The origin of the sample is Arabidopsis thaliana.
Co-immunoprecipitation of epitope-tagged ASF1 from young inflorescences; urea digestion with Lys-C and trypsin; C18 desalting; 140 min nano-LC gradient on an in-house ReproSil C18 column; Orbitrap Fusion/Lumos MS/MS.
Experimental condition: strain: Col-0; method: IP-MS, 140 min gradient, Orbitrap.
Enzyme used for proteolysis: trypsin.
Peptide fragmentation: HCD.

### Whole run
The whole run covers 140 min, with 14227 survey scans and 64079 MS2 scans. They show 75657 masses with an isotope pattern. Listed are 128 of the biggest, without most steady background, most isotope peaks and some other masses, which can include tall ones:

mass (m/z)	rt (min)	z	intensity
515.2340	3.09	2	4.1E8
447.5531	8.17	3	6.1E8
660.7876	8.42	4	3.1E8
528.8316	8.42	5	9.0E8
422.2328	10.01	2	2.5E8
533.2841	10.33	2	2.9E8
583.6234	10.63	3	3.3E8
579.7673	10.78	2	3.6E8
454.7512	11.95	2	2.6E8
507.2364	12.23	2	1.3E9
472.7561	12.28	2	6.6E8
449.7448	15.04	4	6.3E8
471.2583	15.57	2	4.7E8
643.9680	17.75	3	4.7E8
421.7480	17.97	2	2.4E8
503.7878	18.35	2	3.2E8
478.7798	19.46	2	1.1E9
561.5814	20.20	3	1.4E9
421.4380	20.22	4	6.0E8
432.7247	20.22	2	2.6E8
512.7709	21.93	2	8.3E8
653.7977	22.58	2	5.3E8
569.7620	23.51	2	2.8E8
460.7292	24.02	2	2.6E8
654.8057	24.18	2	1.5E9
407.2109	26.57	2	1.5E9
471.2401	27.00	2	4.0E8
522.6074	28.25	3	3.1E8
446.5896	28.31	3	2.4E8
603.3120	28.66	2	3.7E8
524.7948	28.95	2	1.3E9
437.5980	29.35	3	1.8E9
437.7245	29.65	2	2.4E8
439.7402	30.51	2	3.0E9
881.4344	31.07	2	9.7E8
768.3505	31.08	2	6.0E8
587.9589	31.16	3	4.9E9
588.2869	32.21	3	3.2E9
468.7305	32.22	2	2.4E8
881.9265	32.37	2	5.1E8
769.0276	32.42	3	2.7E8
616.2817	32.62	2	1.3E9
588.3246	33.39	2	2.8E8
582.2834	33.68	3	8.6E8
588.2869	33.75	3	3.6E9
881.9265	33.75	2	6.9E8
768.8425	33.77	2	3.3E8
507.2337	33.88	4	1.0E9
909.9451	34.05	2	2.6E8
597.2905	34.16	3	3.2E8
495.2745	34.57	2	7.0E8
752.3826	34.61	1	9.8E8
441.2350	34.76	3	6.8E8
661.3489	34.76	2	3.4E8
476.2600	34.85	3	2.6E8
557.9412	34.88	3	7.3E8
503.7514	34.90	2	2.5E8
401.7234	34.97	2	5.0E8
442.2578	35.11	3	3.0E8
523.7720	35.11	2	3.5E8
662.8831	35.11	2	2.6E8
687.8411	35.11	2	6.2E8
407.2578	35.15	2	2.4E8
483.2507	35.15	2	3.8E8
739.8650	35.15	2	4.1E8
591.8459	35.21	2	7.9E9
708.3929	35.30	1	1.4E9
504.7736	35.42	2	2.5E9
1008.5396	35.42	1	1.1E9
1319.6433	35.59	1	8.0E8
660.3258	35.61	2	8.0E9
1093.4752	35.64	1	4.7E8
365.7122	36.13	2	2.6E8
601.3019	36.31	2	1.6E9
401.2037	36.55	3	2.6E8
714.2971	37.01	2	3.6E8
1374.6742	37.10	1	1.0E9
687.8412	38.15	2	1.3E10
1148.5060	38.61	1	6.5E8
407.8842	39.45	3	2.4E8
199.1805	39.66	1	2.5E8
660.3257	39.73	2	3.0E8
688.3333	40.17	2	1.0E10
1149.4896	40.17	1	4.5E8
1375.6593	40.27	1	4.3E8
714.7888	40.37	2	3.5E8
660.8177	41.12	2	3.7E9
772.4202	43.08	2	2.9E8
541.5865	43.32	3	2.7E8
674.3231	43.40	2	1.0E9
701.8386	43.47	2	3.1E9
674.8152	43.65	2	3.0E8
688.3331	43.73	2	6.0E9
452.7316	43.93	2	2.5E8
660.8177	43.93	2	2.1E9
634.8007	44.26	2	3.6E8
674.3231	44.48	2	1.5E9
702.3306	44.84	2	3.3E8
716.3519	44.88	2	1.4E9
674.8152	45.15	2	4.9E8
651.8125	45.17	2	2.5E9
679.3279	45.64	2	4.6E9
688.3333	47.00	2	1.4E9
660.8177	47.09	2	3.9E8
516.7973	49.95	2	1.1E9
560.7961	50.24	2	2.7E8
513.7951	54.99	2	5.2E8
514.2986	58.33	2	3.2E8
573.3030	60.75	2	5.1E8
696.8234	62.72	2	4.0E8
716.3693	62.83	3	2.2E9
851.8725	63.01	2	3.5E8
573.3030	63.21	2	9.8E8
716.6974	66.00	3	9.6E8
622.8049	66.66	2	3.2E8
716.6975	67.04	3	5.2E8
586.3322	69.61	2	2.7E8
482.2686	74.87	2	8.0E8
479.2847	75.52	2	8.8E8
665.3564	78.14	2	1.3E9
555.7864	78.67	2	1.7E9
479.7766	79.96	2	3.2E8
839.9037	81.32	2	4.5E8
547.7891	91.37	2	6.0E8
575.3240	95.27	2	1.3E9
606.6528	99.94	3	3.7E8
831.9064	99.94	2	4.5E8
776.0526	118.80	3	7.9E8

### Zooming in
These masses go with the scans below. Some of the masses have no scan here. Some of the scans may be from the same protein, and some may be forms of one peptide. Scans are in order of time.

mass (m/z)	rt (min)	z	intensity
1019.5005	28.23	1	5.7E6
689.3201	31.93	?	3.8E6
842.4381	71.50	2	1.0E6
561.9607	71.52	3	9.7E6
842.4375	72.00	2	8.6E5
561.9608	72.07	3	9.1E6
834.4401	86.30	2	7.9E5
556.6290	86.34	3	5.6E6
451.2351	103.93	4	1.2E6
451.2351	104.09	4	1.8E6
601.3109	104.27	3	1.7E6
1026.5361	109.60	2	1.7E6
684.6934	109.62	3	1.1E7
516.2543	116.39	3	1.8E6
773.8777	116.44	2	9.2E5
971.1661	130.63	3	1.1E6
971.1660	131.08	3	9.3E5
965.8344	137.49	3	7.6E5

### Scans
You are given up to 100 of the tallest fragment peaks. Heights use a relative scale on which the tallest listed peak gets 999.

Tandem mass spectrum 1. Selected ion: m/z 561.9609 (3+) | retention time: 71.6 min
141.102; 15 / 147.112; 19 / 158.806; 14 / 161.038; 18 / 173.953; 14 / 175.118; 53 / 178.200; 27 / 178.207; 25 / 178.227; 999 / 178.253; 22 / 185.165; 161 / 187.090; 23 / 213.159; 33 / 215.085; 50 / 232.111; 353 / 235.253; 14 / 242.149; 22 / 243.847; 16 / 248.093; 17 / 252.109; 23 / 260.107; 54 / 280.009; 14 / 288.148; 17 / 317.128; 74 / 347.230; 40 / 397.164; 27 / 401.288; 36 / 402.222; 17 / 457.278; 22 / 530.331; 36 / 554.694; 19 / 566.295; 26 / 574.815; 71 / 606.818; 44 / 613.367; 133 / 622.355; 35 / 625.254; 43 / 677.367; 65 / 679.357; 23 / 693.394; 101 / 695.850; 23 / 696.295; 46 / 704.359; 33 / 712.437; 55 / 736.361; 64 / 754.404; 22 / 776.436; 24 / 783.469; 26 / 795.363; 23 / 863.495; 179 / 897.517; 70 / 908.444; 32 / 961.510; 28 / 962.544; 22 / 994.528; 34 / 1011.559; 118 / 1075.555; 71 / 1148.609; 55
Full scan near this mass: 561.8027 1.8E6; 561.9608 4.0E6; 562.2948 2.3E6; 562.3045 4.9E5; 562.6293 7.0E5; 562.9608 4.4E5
Marked peaks: 175.118 (y1) | 401.288 (y3) | 530.331 (y4) | 677.367 (y5) | 776.436 (y6) | 961.510 (y8) | 1075.555 (y9) | 606.818 (y10++) | 736.361 (y12++) | 213.159 (b2) | 908.444 (b8) | 613.367 (y5-CH4SO) | 712.437 (y6-CH4SO) | 783.469 (y7-CH4SO) | 897.517 (y8-CH4SO) | 1011.559 (y9-CH4SO) | 574.815 (y10-CH4SO++) | 704.359 (y12-CH4SO++) | 185.165 (a2)
Proposed sequence: IVC[Carbamidomethyl]VHNNAVM[Oxidation]ELLR
Posterior probability: 0.99
Source protein: Probable nucleolar protein 5-1 (NOP5-1, O04658)
Apparently also in the isolation window: C[Carbamidomethyl]VGIAFQSLK (2+, m/z 561.80): 147.112 (y1) | 260.107 (b2) | 317.128 (b3) | 347.230 (y3) | 622.355 (y5) | 693.394 (y6) | 863.495 (y8)

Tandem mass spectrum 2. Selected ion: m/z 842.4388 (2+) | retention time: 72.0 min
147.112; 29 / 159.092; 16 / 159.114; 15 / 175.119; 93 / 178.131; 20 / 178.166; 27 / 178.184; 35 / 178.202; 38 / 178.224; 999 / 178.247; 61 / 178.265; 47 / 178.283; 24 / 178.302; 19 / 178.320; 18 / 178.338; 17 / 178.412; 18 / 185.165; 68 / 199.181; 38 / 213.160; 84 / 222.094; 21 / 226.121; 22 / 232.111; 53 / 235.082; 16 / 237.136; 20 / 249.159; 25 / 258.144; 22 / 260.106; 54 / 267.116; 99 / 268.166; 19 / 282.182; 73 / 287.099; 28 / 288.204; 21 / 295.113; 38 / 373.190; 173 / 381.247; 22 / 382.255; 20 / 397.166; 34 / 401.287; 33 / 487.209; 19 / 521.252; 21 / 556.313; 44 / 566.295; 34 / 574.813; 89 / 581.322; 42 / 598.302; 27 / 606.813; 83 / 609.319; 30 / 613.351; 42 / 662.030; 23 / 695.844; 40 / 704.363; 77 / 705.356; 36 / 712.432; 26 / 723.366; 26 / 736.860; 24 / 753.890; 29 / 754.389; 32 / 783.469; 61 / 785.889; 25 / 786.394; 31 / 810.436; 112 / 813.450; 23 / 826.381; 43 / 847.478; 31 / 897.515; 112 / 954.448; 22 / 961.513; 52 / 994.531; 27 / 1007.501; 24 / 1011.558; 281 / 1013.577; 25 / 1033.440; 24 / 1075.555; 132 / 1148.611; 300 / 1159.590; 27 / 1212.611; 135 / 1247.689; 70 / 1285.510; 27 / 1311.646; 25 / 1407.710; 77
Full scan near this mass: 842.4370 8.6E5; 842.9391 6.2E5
The same neutral mass as scan 1, at another charge and at about the same time. Shared peaks include scan 1's b2, y1, y3, y8, y9 and y10++.
Marked peaks: 175.119 (y1) | 288.204 (y2) | 401.287 (y3) | 847.478 (y7) | 961.513 (y8) | 1075.555 (y9) | 1212.611 (y10) | 606.813 (y10++) | 785.889 (y13++) | 213.160 (b2) | 373.190 (b3) | 609.319 (b5) | 723.366 (b6) | 1007.501 (b9) | 712.432 (y6-CH4SO) | 783.469 (y7-CH4SO) | 897.515 (y8-CH4SO) | 1011.558 (y9-CH4SO) | 1148.611 (y10-CH4SO) | 574.813 (y10-CH4SO++) | 598.302 (y10-NH3++) | 1247.689 (y11-CH4SO) | 1407.710 (y12-CH4SO) | 753.890 (y13-CH4SO++) | 705.356 (b6-H2O) | 185.165 (a2) | 581.322 (a5) | 810.436 (parent-CH4SO++) | 397.166 (internal C[Carbamidomethyl]VH) | 754.389 (y13-CH4SO++ iso1) | 786.394 (y13++ iso1)
Proposed sequence: IVC[Carbamidomethyl]VHNNAVM[Oxidation]ELLR
Posterior probability: 0.99
Source protein: Probable nucleolar protein 5-1 (NOP5-1, O04658)

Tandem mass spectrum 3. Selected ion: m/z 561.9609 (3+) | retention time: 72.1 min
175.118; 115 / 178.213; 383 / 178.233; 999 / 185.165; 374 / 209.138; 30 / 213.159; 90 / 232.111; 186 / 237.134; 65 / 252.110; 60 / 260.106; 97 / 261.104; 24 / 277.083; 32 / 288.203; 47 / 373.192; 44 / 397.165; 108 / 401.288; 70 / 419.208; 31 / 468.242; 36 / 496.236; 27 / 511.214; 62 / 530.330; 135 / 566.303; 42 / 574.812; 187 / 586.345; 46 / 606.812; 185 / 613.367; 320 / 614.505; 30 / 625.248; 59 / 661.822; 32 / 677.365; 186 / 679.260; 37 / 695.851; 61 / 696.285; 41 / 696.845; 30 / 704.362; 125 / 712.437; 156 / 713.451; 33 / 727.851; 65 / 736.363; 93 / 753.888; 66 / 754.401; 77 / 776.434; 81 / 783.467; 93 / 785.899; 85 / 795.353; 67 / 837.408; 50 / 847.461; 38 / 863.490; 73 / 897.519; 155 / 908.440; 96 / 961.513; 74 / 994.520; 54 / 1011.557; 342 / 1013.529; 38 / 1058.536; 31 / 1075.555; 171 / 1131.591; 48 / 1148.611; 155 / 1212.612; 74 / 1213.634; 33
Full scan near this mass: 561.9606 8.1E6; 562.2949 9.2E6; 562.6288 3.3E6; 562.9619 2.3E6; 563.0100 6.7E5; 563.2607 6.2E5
The same precursor as scan 1 and at about the same time. Shared peaks include scan 1's y3, y4, y5, y6, y8, y9, y10++ and y12++.
Marked peaks: 175.118 (y1) | 288.203 (y2) | 401.288 (y3) | 530.330 (y4) | 677.365 (y5) | 776.434 (y6) | 847.461 (y7) | 961.513 (y8) | 1075.555 (y9) | 1212.612 (y10) | 606.812 (y10++) | 736.363 (y12++) | 785.899 (y13++) | 213.159 (b2) | 373.192 (b3) | 837.408 (b7) | 419.208 (b7++) | 908.440 (b8) | 613.367 (y5-CH4SO) | 712.437 (y6-CH4SO) | 783.467 (y7-CH4SO) | 897.519 (y8-CH4SO) | 1011.557 (y9-CH4SO) | 1058.536 (y9-NH3) | 1148.611 (y10-CH4SO) | 574.812 (y10-CH4SO++) | 704.362 (y12-CH4SO++) | 727.851 (y12-NH3++) | 185.165 (a2) | 397.165 (internal C[Carbamidomethyl]VH) | 496.236 (internal VC[Carbamidomethyl]VH)
Proposed sequence: IVC[Carbamidomethyl]VHNNAVM[Oxidation]ELLR
Posterior probability: 0.99
Source protein: Probable nucleolar protein 5-1 (NOP5-1, O04658)

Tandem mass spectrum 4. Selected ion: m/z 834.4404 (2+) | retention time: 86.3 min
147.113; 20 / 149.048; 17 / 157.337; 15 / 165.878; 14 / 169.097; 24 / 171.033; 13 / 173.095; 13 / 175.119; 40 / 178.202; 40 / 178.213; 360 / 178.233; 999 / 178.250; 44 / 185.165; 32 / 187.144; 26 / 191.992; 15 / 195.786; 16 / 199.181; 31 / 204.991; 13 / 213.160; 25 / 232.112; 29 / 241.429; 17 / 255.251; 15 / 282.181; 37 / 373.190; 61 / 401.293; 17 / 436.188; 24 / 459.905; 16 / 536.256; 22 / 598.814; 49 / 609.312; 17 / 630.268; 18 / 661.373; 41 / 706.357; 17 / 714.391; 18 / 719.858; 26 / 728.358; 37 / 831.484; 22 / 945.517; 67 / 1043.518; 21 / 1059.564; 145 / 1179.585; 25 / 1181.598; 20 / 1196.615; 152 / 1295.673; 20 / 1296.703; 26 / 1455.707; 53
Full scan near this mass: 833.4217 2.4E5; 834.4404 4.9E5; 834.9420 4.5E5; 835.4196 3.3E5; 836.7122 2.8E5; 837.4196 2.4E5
Against scan 1, this peptide measures about 15.99 Da lighter. The peaks in common include scan 1's b2, y1 and y3. Moved by the same mass, divided by the ion's charge: scan 1's y5 to 661.373, y8 to 945.517, y9 to 1059.564, y10++ to 598.814, y12++ to 728.358.
Marked peaks: 175.119 (y1) | 401.293 (y3) | 661.373 (y5) | 831.484 (y7) | 945.517 (y8) | 1059.564 (y9) | 1196.615 (y10) | 598.814 (y10++) | 1295.673 (y11) | 1455.707 (y12) | 728.358 (y12++) | 213.160 (b2) | 373.190 (b3) | 609.312 (b5) | 1179.585 (y10-NH3) | 719.858 (y12-NH3++) | 185.165 (a2)
Proposed sequence: IVC[Carbamidomethyl]VHNNAVMELLR
Posterior probability: 0.99
Source protein: Probable nucleolar protein 5-1 (NOP5-1, O04658)

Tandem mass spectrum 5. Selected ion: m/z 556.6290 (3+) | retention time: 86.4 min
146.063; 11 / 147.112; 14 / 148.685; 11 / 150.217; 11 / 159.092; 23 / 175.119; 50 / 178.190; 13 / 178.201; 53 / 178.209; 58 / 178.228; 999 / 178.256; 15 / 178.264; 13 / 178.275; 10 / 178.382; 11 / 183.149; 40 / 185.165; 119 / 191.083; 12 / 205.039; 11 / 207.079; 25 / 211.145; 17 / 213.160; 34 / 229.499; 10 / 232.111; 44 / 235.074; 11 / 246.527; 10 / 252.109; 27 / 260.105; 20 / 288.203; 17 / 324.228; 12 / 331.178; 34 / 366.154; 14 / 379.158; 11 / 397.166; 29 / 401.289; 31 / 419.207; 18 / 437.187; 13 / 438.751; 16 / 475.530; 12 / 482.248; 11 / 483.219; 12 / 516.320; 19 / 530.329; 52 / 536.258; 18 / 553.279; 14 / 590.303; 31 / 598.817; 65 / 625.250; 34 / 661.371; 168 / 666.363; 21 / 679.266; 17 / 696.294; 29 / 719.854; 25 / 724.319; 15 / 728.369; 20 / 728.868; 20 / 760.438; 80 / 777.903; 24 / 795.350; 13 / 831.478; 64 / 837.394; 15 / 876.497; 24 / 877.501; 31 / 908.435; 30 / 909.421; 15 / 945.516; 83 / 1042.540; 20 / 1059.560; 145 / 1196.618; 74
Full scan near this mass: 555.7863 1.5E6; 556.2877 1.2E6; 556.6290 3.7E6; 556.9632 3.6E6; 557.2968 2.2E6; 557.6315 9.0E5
Same neutral mass as scan 4, at another charge and at about the same time. The peaks in common include scan 4's y3, y5, y7, y8, y9, y10, y10++ and y12++.
Marked peaks: 175.119 (y1) | 288.203 (y2) | 401.289 (y3) | 530.329 (y4) | 661.371 (y5) | 760.438 (y6) | 831.478 (y7) | 945.516 (y8) | 1059.560 (y9) | 1196.618 (y10) | 598.817 (y10++) | 728.369 (y12++) | 777.903 (y13++) | 213.160 (b2) | 837.394 (b7) | 419.207 (b7++) | 908.435 (b8) | 1042.540 (y9-NH3) | 590.303 (y10-NH3++) | 719.854 (y12-NH3++) | 185.165 (a2) | 366.154 (internal HNN) | 397.166 (internal C[Carbamidomethyl]VH) | 437.187 (internal HNNA) | 728.868 (y12++ iso1)
Proposed sequence: IVC[Carbamidomethyl]VHNNAVMELLR
Posterior probability: 0.99
Source protein: Probable nucleolar protein 5-1 (NOP5-1, O04658)

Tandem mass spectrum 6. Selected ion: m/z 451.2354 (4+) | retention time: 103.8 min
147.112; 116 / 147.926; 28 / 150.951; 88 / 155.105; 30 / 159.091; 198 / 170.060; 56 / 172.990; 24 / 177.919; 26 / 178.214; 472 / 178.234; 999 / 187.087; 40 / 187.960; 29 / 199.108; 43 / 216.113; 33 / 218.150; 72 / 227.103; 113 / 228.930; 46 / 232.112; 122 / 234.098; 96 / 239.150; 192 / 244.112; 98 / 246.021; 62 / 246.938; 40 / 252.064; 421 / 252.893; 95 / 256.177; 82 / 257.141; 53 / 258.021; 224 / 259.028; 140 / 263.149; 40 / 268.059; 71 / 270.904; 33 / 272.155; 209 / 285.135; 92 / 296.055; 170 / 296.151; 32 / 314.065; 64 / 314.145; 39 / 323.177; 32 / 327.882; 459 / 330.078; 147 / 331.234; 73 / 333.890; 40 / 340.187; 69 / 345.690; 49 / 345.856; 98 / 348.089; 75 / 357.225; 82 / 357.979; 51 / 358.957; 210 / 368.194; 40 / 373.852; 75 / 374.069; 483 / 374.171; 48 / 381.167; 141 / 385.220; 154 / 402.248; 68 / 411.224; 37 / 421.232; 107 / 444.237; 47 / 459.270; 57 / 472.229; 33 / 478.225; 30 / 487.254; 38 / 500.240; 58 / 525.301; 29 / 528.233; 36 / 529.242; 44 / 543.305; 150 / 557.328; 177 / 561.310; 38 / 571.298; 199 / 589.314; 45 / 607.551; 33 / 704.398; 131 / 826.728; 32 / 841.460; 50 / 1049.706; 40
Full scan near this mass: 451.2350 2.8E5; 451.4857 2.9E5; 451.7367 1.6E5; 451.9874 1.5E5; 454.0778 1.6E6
Marked peaks: 147.112 (y1) | 218.150 (y2) | 331.234 (y3) | 557.328 (y5) | 704.398 (y6) | 841.460 (y7) | 421.232 (y7++) | 256.177 (b2) | 385.220 (b3) | 571.298 (b4) | 239.150 (b2-NH3) | 368.194 (b3-NH3) | 472.229 (b7-H2O++) | 357.225 (a3) | 543.305 (a4) | 159.091 (imm W)
Proposed sequence: VREWFGWHFPELAK
Posterior probability: 0.99
Source protein: Probable nucleolar protein 5-1 (NOP5-1, O04658)

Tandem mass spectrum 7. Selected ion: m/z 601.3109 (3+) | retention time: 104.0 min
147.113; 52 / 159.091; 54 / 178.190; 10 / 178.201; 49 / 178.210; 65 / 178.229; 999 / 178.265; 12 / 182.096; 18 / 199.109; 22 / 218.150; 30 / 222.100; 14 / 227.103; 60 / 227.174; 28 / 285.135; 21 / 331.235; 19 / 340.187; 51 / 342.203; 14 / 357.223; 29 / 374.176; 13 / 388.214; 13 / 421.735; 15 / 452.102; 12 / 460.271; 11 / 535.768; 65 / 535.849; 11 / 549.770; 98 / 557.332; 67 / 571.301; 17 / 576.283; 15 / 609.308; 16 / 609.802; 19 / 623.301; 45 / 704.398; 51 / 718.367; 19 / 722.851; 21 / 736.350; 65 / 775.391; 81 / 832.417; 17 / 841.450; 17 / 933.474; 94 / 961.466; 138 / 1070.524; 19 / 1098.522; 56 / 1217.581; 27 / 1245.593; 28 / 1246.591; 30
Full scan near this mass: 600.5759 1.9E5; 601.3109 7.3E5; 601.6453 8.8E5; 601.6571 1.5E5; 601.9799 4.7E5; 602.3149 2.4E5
The same neutral mass as scan 6, at another charge and at about the same time. Recurring here: that scan's b4, y1, y2, y3, y5, y6 and y7.
Marked peaks: 147.113 (y1) | 218.150 (y2) | 331.235 (y3) | 460.271 (y4) | 557.332 (y5) | 704.398 (y6) | 841.450 (y7) | 571.301 (b4) | 718.367 (b5) | 775.391 (b6) | 961.466 (b7) | 1098.522 (b8) | 549.770 (b8++) | 1245.593 (b9) | 623.301 (b9++) | 736.350 (b11++) | 357.223 (a3) | 933.474 (a7) | 340.187 (internal PEL) | 159.091 (imm W) | 1246.591 (b9 iso1)
Proposed sequence: VREWFGWHFPELAK
Posterior probability: 0.99
Source protein: Probable nucleolar protein 5-1 (NOP5-1, O04658)

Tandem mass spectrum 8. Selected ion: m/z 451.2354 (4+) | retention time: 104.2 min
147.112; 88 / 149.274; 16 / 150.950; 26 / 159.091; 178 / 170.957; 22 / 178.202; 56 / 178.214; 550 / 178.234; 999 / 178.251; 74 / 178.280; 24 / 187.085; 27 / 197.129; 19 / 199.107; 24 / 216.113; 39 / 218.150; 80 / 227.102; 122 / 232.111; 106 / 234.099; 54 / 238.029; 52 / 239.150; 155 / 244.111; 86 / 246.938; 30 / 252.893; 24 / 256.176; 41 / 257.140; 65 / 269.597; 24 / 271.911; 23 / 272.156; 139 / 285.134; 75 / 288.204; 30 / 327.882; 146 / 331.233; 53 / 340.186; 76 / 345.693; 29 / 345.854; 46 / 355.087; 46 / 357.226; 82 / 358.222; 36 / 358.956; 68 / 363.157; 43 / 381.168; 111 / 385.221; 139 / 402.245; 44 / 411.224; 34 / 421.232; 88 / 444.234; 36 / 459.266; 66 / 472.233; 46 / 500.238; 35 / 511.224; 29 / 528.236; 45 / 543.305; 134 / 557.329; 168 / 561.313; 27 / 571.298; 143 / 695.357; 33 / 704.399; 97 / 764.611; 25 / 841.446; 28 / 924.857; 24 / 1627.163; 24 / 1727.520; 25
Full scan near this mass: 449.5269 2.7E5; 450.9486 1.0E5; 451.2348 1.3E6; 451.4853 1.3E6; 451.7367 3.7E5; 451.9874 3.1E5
Same precursor as scan 6 and at about the same time. The peaks in common include that scan's b3, b4, y1, y2, y3, y5, y6 and y7++.
Marked peaks: 147.112 (y1) | 218.150 (y2) | 331.233 (y3) | 557.329 (y5) | 704.399 (y6) | 421.232 (y7++) | 256.176 (b2) | 385.221 (b3) | 571.298 (b4) | 239.150 (b2-NH3) | 472.233 (b7-H2O++) | 357.226 (a3) | 543.305 (a4) | 340.186 (internal PEL) | 381.168 (internal GWH) | 411.224 (internal PELA) | 528.236 (internal FGWH) | 159.091 (imm W)
Proposed sequence: VREWFGWHFPELAK
Posterior probability: 0.99
Source protein: Probable nucleolar protein 5-1 (NOP5-1, O04658)

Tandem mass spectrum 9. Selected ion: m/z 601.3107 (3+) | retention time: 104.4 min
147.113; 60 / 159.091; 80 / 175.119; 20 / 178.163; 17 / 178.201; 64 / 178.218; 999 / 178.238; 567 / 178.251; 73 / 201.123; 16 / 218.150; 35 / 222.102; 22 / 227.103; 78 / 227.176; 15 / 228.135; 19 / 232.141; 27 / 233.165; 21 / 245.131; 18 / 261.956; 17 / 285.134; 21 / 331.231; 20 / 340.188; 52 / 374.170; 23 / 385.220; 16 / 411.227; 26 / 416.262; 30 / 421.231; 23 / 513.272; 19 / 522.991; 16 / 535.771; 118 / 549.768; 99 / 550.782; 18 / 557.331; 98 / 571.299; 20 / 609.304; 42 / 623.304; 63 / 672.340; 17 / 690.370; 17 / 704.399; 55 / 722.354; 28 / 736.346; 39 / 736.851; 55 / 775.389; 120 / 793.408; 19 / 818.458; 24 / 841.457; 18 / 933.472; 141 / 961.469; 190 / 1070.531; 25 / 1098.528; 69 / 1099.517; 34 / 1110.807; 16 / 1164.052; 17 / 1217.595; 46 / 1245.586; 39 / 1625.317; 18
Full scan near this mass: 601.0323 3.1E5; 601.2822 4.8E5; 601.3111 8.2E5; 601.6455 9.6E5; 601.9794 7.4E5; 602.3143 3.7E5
The same precursor as scan 7 and at about the same time. The peaks in common include that scan's b9++, b11++, y1, y2, y3, y5, y6 and y7.
Marked peaks: 147.113 (y1) | 218.150 (y2) | 331.231 (y3) | 557.331 (y5) | 704.399 (y6) | 841.457 (y7) | 421.231 (y7++) | 385.220 (b3) | 571.299 (b4) | 775.389 (b6) | 961.469 (b7) | 1098.528 (b8) | 549.768 (b8++) | 1245.586 (b9) | 623.304 (b9++) | 736.346 (b11++) | 201.123 (y2-NH3) | 933.472 (a7) | 1070.531 (a8) | 1217.595 (a9) | 340.188 (internal PEL) | 374.170 (internal FPE) | 411.227 (internal PELA) | 159.091 (imm W) | 736.851 (b11++ iso1)
Proposed sequence: VREWFGWHFPELAK
Posterior probability: 0.99
Source protein: Probable nucleolar protein 5-1 (NOP5-1, O04658)

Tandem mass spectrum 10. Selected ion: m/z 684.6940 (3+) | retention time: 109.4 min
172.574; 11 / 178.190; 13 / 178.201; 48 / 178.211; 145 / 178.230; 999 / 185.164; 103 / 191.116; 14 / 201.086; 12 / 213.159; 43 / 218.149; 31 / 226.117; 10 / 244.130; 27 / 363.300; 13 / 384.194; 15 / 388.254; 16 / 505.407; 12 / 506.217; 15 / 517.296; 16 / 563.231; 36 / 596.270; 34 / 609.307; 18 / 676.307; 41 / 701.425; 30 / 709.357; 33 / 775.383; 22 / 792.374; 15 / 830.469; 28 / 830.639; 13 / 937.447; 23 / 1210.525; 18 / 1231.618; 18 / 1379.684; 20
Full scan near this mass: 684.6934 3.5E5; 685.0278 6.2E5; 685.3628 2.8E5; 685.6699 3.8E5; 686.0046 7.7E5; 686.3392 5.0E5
Marked peaks: 218.149 (y2) | 388.254 (y4) | 517.296 (y5) | 701.425 (y7) | 830.469 (y8) | 1231.618 (y12) | 213.159 (b2) | 185.164 (a2)
Proposed sequence: LVAFDKFDNTAEALEAVAK
Posterior probability: 0.90
Source protein: Probable nucleolar protein 5-1 (NOP5-1, O04658)
Apparently also in the isolation window: LTEDHIPMLTEVLGDEDK (3+, m/z 685.67): 563.231 (y5) | 596.270 (b5) | 775.383 (y7) | 937.447 (b8) | 1379.684 (b12)

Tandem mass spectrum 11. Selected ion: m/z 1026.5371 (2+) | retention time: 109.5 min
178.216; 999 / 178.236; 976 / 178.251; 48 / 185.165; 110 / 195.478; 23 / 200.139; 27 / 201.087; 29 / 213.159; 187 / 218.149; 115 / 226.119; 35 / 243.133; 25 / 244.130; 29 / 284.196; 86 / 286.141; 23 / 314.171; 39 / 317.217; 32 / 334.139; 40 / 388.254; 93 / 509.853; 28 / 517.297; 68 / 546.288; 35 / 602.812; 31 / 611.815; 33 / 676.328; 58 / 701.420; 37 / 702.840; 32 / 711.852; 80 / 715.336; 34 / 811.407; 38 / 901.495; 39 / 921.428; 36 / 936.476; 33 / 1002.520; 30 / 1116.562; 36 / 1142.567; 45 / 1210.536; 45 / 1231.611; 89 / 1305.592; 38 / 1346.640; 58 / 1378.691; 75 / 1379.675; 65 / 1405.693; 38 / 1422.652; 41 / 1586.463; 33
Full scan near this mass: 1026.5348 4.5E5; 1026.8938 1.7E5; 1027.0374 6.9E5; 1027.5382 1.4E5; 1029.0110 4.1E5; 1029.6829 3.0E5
Same neutral mass as scan 10, in a different charge state and at about the same time. The peaks in common include scan 10's b2, y2, y4, y5, y7 and y12.
Marked peaks: 218.149 (y2) | 317.217 (y3) | 388.254 (y4) | 517.297 (y5) | 701.420 (y7) | 901.495 (y9) | 1231.611 (y12) | 1378.691 (y13) | 811.407 (y15++) | 213.159 (b2) | 284.196 (b3) | 546.288 (b5) | 936.476 (b8) | 611.815 (b11++) | 676.328 (b12++) | 711.852 (b13++) | 200.139 (y2-H2O) | 702.840 (b13-H2O++) | 185.165 (a2) | 314.171 (internal EAL) | 334.139 (internal AFD)
Proposed sequence: LVAFDKFDNTAEALEAVAK
Posterior probability: 0.99
Source protein: Probable nucleolar protein 5-1 (NOP5-1, O04658)

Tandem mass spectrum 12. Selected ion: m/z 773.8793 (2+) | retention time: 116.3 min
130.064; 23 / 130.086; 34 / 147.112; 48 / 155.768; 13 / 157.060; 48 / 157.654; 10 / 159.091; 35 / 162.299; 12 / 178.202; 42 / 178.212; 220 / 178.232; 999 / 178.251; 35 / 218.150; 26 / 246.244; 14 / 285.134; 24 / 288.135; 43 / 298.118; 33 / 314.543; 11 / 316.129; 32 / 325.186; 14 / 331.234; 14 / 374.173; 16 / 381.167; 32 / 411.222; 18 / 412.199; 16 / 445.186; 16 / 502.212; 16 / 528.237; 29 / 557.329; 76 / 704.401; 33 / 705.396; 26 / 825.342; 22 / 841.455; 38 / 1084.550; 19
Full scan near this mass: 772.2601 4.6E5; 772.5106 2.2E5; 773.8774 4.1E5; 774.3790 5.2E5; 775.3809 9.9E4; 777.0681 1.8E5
Relative to scan 9, this peptide measures about 255.17 Da lighter. Shared peaks include scan 9's y1, y2, y3, y5, y6 and y7. Shifted by that mass: scan 9's b4 to 316.129 (b2 here).
Marked peaks: 147.112 (y1) | 218.150 (y2) | 331.234 (y3) | 557.329 (y5) | 704.401 (y6) | 841.455 (y7) | 1084.550 (y9) | 316.129 (b2) | 130.086 (y1-NH3) | 298.118 (b2-H2O) | 445.186 (b3-H2O) | 502.212 (b4-H2O) | 825.342 (b6-H2O) | 288.135 (a2) | 374.173 (internal FPE) | 381.167 (internal GWH) | 411.222 (internal PELA) | 528.237 (internal FGWH) | 159.091 (imm W)
Proposed sequence: EWFGWHFPELAK
Posterior probability: 0.99
Source protein: Probable nucleolar protein 5-1 (NOP5-1, O04658)

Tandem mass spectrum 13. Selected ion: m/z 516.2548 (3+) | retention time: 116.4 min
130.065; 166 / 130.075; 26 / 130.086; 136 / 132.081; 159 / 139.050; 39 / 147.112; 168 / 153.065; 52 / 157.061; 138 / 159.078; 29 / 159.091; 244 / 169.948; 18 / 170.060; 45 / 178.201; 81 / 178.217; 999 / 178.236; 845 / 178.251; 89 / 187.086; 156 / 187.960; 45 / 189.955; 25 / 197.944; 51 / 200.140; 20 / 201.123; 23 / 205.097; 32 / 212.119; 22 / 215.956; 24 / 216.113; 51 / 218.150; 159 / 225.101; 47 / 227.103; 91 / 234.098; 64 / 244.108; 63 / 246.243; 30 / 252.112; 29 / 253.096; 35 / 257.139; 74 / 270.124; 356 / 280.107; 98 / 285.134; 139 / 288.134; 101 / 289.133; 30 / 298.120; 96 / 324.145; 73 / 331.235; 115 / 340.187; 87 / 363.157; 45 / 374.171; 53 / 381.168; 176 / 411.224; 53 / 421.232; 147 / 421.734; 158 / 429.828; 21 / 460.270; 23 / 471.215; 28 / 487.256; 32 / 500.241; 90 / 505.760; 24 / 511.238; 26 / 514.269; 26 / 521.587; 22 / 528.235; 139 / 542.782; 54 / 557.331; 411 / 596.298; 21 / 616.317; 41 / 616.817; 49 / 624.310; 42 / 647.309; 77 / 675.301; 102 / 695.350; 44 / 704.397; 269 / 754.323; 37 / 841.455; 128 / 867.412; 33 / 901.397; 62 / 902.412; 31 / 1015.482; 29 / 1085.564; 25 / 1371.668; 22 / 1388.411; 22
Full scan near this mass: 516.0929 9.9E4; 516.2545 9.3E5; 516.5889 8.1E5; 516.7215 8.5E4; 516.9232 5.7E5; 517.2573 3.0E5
Same neutral mass as scan 12, at another charge and at about the same time. Recurring here: scan 12's y1, y2, y3, y5, y6 and y7.
Marked peaks: 147.112 (y1) | 218.150 (y2) | 331.235 (y3) | 557.331 (y5) | 704.397 (y6) | 841.455 (y7) | 421.232 (y7++) | 514.269 (y8++) | 542.782 (y9++) | 616.317 (y10++) | 130.086 (y1-NH3) | 200.140 (y2-H2O) | 201.123 (y2-NH3) | 505.760 (y8-NH3++) | 298.120 (b2-H2O) | 288.134 (a2) | 340.187 (internal PEL) | 374.171 (internal FPE) | 381.168 (internal GWH) | 411.224 (internal PELA) | 471.215 (internal WHF) | 487.256 (internal FPEL) | 528.235 (internal FGWH) | 159.091 (imm W) | 421.734 (y7++ iso1) | 616.817 (y10++ iso1)
Proposed sequence: EWFGWHFPELAK
Posterior probability: 0.99
Source protein: Probable nucleolar protein 5-1 (NOP5-1, O04658)

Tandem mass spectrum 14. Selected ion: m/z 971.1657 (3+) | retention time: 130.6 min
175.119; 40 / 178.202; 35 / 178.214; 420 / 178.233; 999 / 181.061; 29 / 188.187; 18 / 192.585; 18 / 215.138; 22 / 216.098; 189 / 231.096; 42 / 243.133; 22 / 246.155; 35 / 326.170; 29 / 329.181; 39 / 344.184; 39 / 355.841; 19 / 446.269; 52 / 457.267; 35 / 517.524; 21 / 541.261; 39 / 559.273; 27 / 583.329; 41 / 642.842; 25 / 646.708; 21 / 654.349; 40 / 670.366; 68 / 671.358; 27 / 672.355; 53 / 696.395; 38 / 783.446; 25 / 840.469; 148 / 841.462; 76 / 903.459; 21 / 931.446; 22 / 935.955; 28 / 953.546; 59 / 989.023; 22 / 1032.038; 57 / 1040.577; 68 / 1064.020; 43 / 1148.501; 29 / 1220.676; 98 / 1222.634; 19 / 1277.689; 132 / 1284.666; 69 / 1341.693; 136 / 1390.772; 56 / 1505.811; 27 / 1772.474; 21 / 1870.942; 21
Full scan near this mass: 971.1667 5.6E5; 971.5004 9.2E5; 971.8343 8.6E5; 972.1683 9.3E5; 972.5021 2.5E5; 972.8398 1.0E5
Marked peaks: 175.119 (y1) | 246.155 (y2) | 446.269 (y4) | 583.329 (y5) | 670.366 (y6) | 783.446 (y7) | 840.469 (y8) | 953.546 (y9) | 1040.577 (y10) | 1284.666 (y12) | 642.842 (y12++) | 1341.693 (y13) | 671.358 (y13++) | 1064.020 (y21++) | 216.098 (b2) | 329.181 (b3) | 559.273 (b5) | 672.355 (b6) | 1220.676 (y12-CH4SO) | 1277.689 (y13-CH4SO) | 1390.772 (y14-CH4SO) | 1505.811 (y15-CH4SO) | 541.261 (b5-H2O) | 654.349 (b6-H2O) | 326.170 (internal LTE-H2O) | 344.184 (internal LTE) | 457.267 (internal LTEL)
Proposed sequence: SQLTELISGLGDQDLGPM[Oxidation]SLGLSHSLAR
Posterior probability: 0.99
Source protein: Probable nucleolar protein 5-1 (NOP5-1, O04658)

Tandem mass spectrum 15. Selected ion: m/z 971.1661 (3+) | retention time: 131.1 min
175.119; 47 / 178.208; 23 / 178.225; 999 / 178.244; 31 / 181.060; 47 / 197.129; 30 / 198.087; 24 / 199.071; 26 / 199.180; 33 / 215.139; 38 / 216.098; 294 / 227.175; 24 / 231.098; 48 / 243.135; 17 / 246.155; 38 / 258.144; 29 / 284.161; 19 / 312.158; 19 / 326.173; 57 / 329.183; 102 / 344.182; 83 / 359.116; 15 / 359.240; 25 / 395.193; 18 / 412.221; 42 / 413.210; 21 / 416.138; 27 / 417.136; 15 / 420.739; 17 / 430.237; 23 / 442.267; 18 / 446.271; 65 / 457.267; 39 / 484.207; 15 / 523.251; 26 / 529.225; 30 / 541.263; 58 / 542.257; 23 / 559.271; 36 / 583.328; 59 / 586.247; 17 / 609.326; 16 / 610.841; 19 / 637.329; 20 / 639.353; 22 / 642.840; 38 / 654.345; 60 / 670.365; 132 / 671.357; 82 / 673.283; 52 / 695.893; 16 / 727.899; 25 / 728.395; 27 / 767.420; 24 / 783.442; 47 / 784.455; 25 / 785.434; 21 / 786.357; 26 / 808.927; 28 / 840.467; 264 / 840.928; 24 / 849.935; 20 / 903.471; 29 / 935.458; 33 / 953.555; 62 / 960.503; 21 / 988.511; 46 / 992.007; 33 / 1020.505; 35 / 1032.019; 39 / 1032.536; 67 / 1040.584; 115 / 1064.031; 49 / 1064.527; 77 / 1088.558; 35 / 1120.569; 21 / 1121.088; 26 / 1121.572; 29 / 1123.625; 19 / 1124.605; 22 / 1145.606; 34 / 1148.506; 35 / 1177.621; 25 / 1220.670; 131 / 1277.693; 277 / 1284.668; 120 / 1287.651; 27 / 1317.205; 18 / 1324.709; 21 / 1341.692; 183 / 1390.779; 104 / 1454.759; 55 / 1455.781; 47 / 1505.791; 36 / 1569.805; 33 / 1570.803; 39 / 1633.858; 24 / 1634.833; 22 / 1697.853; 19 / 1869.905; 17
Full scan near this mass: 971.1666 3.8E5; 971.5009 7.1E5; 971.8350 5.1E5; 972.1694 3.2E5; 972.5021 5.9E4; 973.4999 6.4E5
Same precursor as scan 14 and at about the same time. Shared peaks include scan 14's y8, y9, y10, y12, y12++, y13, y13++ and y21++.
Marked peaks: 175.119 (y1) | 246.155 (y2) | 359.240 (y3) | 446.271 (y4) | 583.328 (y5) | 670.365 (y6) | 783.442 (y7) | 840.467 (y8) | 420.739 (y8++) | 953.555 (y9) | 1040.584 (y10) | 1284.668 (y12) | 642.840 (y12++) | 1341.692 (y13) | 671.357 (y13++) | 1454.759 (y14) | 727.899 (y14++) | 1569.805 (y15) | 1697.853 (y16) | 1869.905 (y18) | 935.458 (y18++) | 992.007 (y19++) | 1020.505 (y20++) | 1064.031 (y21++) | 1120.569 (y22++) | 216.098 (b2) | 329.183 (b3) | 430.237 (b4) | 559.271 (b5) | 785.434 (b7) | 1570.803 (b15) | 1123.625 (y11-CH4SO) | 1220.670 (y12-CH4SO) | 610.841 (y12-CH4SO++) | 1277.693 (y13-CH4SO) | 639.353 (y13-CH4SO++) | 1390.779 (y14-CH4SO) | 695.893 (y14-CH4SO++) | 1633.858 (y16-CH4SO) | 840.928 (y16-NH3++) | 988.511 (y20-CH4SO++) | 198.087 (b2-H2O) | 199.071 (b2-NH3) | 312.158 (b3-NH3) | 412.221 (b4-H2O) | 413.210 (b4-NH3) | 541.263 (b5-H2O) | 654.345 (b6-H2O) | 767.420 (b7-H2O) | 197.129 (internal LT-H2O) | 199.180 (internal LI-CO) | 215.139 (internal LT) | 227.175 (internal LI) | 231.098 (internal TE) | 243.135 (internal EL) | 258.144 (internal ISG) | 326.173 (internal LTE-H2O) | 344.182 (internal LTE) | 359.116 (internal DQD) | 416.138 (internal GDQD) | 457.267 (internal LTEL) | 728.395 (y14++ iso1) | 1064.527 (y21++ iso1)
Proposed sequence: SQLTELISGLGDQDLGPM[Oxidation]SLGLSHSLAR
Posterior probability: 0.99
Source protein: Probable nucleolar protein 5-1 (NOP5-1, O04658)

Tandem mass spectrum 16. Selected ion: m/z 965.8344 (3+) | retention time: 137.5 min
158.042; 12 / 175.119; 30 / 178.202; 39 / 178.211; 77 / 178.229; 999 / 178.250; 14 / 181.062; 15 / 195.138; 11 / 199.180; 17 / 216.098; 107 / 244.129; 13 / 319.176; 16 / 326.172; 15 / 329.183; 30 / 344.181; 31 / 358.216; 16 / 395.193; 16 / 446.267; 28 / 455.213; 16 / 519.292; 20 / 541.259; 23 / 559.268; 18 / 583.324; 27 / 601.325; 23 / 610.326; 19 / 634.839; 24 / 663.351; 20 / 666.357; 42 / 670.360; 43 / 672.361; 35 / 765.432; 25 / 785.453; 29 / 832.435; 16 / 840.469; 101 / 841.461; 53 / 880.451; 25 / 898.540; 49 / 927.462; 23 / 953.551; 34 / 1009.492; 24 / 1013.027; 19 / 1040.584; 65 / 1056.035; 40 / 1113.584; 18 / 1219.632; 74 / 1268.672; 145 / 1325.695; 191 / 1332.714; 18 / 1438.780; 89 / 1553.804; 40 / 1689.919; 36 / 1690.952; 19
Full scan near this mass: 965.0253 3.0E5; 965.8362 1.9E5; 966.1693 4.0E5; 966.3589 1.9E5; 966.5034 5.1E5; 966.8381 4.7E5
Compared with scan 14, the neutral mass is about 15.99 Da lighter. Shared peaks include that scan's b6, y1, y4, y5, y6, y8, y9 and y10. Shifted by that mass, divided by the ion's charge: scan 14's y12 to 1268.672, y12++ to 634.839, y13 to 1325.695, y13++ to 663.351, y21++ to 1056.035.
Marked peaks: 175.119 (y1) | 446.267 (y4) | 583.324 (y5) | 670.360 (y6) | 840.469 (y8) | 953.551 (y9) | 1040.584 (y10) | 1268.672 (y12) | 634.839 (y12++) | 1325.695 (y13) | 663.351 (y13++) | 1438.780 (y14) | 1553.804 (y15) | 927.462 (y18++) | 1056.035 (y21++) | 216.098 (b2) | 329.183 (b3) | 559.268 (b5) | 672.361 (b6) | 765.432 (y7-H2O) | 832.435 (y16-H2O++) | 541.259 (b5-H2O) | 326.172 (internal LTE-H2O) | 344.181 (internal LTE)
Proposed sequence: SQLTELISGLGDQDLGPMSLGLSHSLAR
Posterior probability: 0.99
Source protein: Probable nucleolar protein 5-1 (NOP5-1, O04658)

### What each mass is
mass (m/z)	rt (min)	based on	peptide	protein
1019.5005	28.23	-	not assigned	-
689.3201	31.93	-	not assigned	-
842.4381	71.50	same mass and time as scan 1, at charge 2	IVC[Carbamidomethyl]VHNNAVM[Oxidation]ELLR	NOP5-1
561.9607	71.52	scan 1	IVC[Carbamidomethyl]VHNNAVM[Oxidation]ELLR	NOP5-1
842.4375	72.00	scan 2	IVC[Carbamidomethyl]VHNNAVM[Oxidation]ELLR	NOP5-1
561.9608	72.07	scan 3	IVC[Carbamidomethyl]VHNNAVM[Oxidation]ELLR	NOP5-1
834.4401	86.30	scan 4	IVC[Carbamidomethyl]VHNNAVMELLR	NOP5-1
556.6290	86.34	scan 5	IVC[Carbamidomethyl]VHNNAVMELLR	NOP5-1
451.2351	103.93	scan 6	VREWFGWHFPELAK	NOP5-1
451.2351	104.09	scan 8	VREWFGWHFPELAK	NOP5-1
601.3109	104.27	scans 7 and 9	VREWFGWHFPELAK	NOP5-1
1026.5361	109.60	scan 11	LVAFDKFDNTAEALEAVAK	NOP5-1
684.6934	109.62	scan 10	LVAFDKFDNTAEALEAVAK	NOP5-1
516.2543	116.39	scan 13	EWFGWHFPELAK	NOP5-1
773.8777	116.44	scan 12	EWFGWHFPELAK	NOP5-1
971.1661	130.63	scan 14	SQLTELISGLGDQDLGPM[Oxidation]SLGLSHSLAR	NOP5-1
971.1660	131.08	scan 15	SQLTELISGLGDQDLGPM[Oxidation]SLGLSHSLAR	NOP5-1
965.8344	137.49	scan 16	SQLTELISGLGDQDLGPMSLGLSHSLAR	NOP5-1

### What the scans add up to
- Scans 1, 2, 3, 4, 5, 6, 7, 8, 9, 10, 11, 12, 13, 14, 15 and 16: 5 peptides of Probable nucleolar protein 5-1 (NOP5-1, O04658). These scans cover residues 44-62, 102-115, 119-146 and 181-194 of its 533 residues.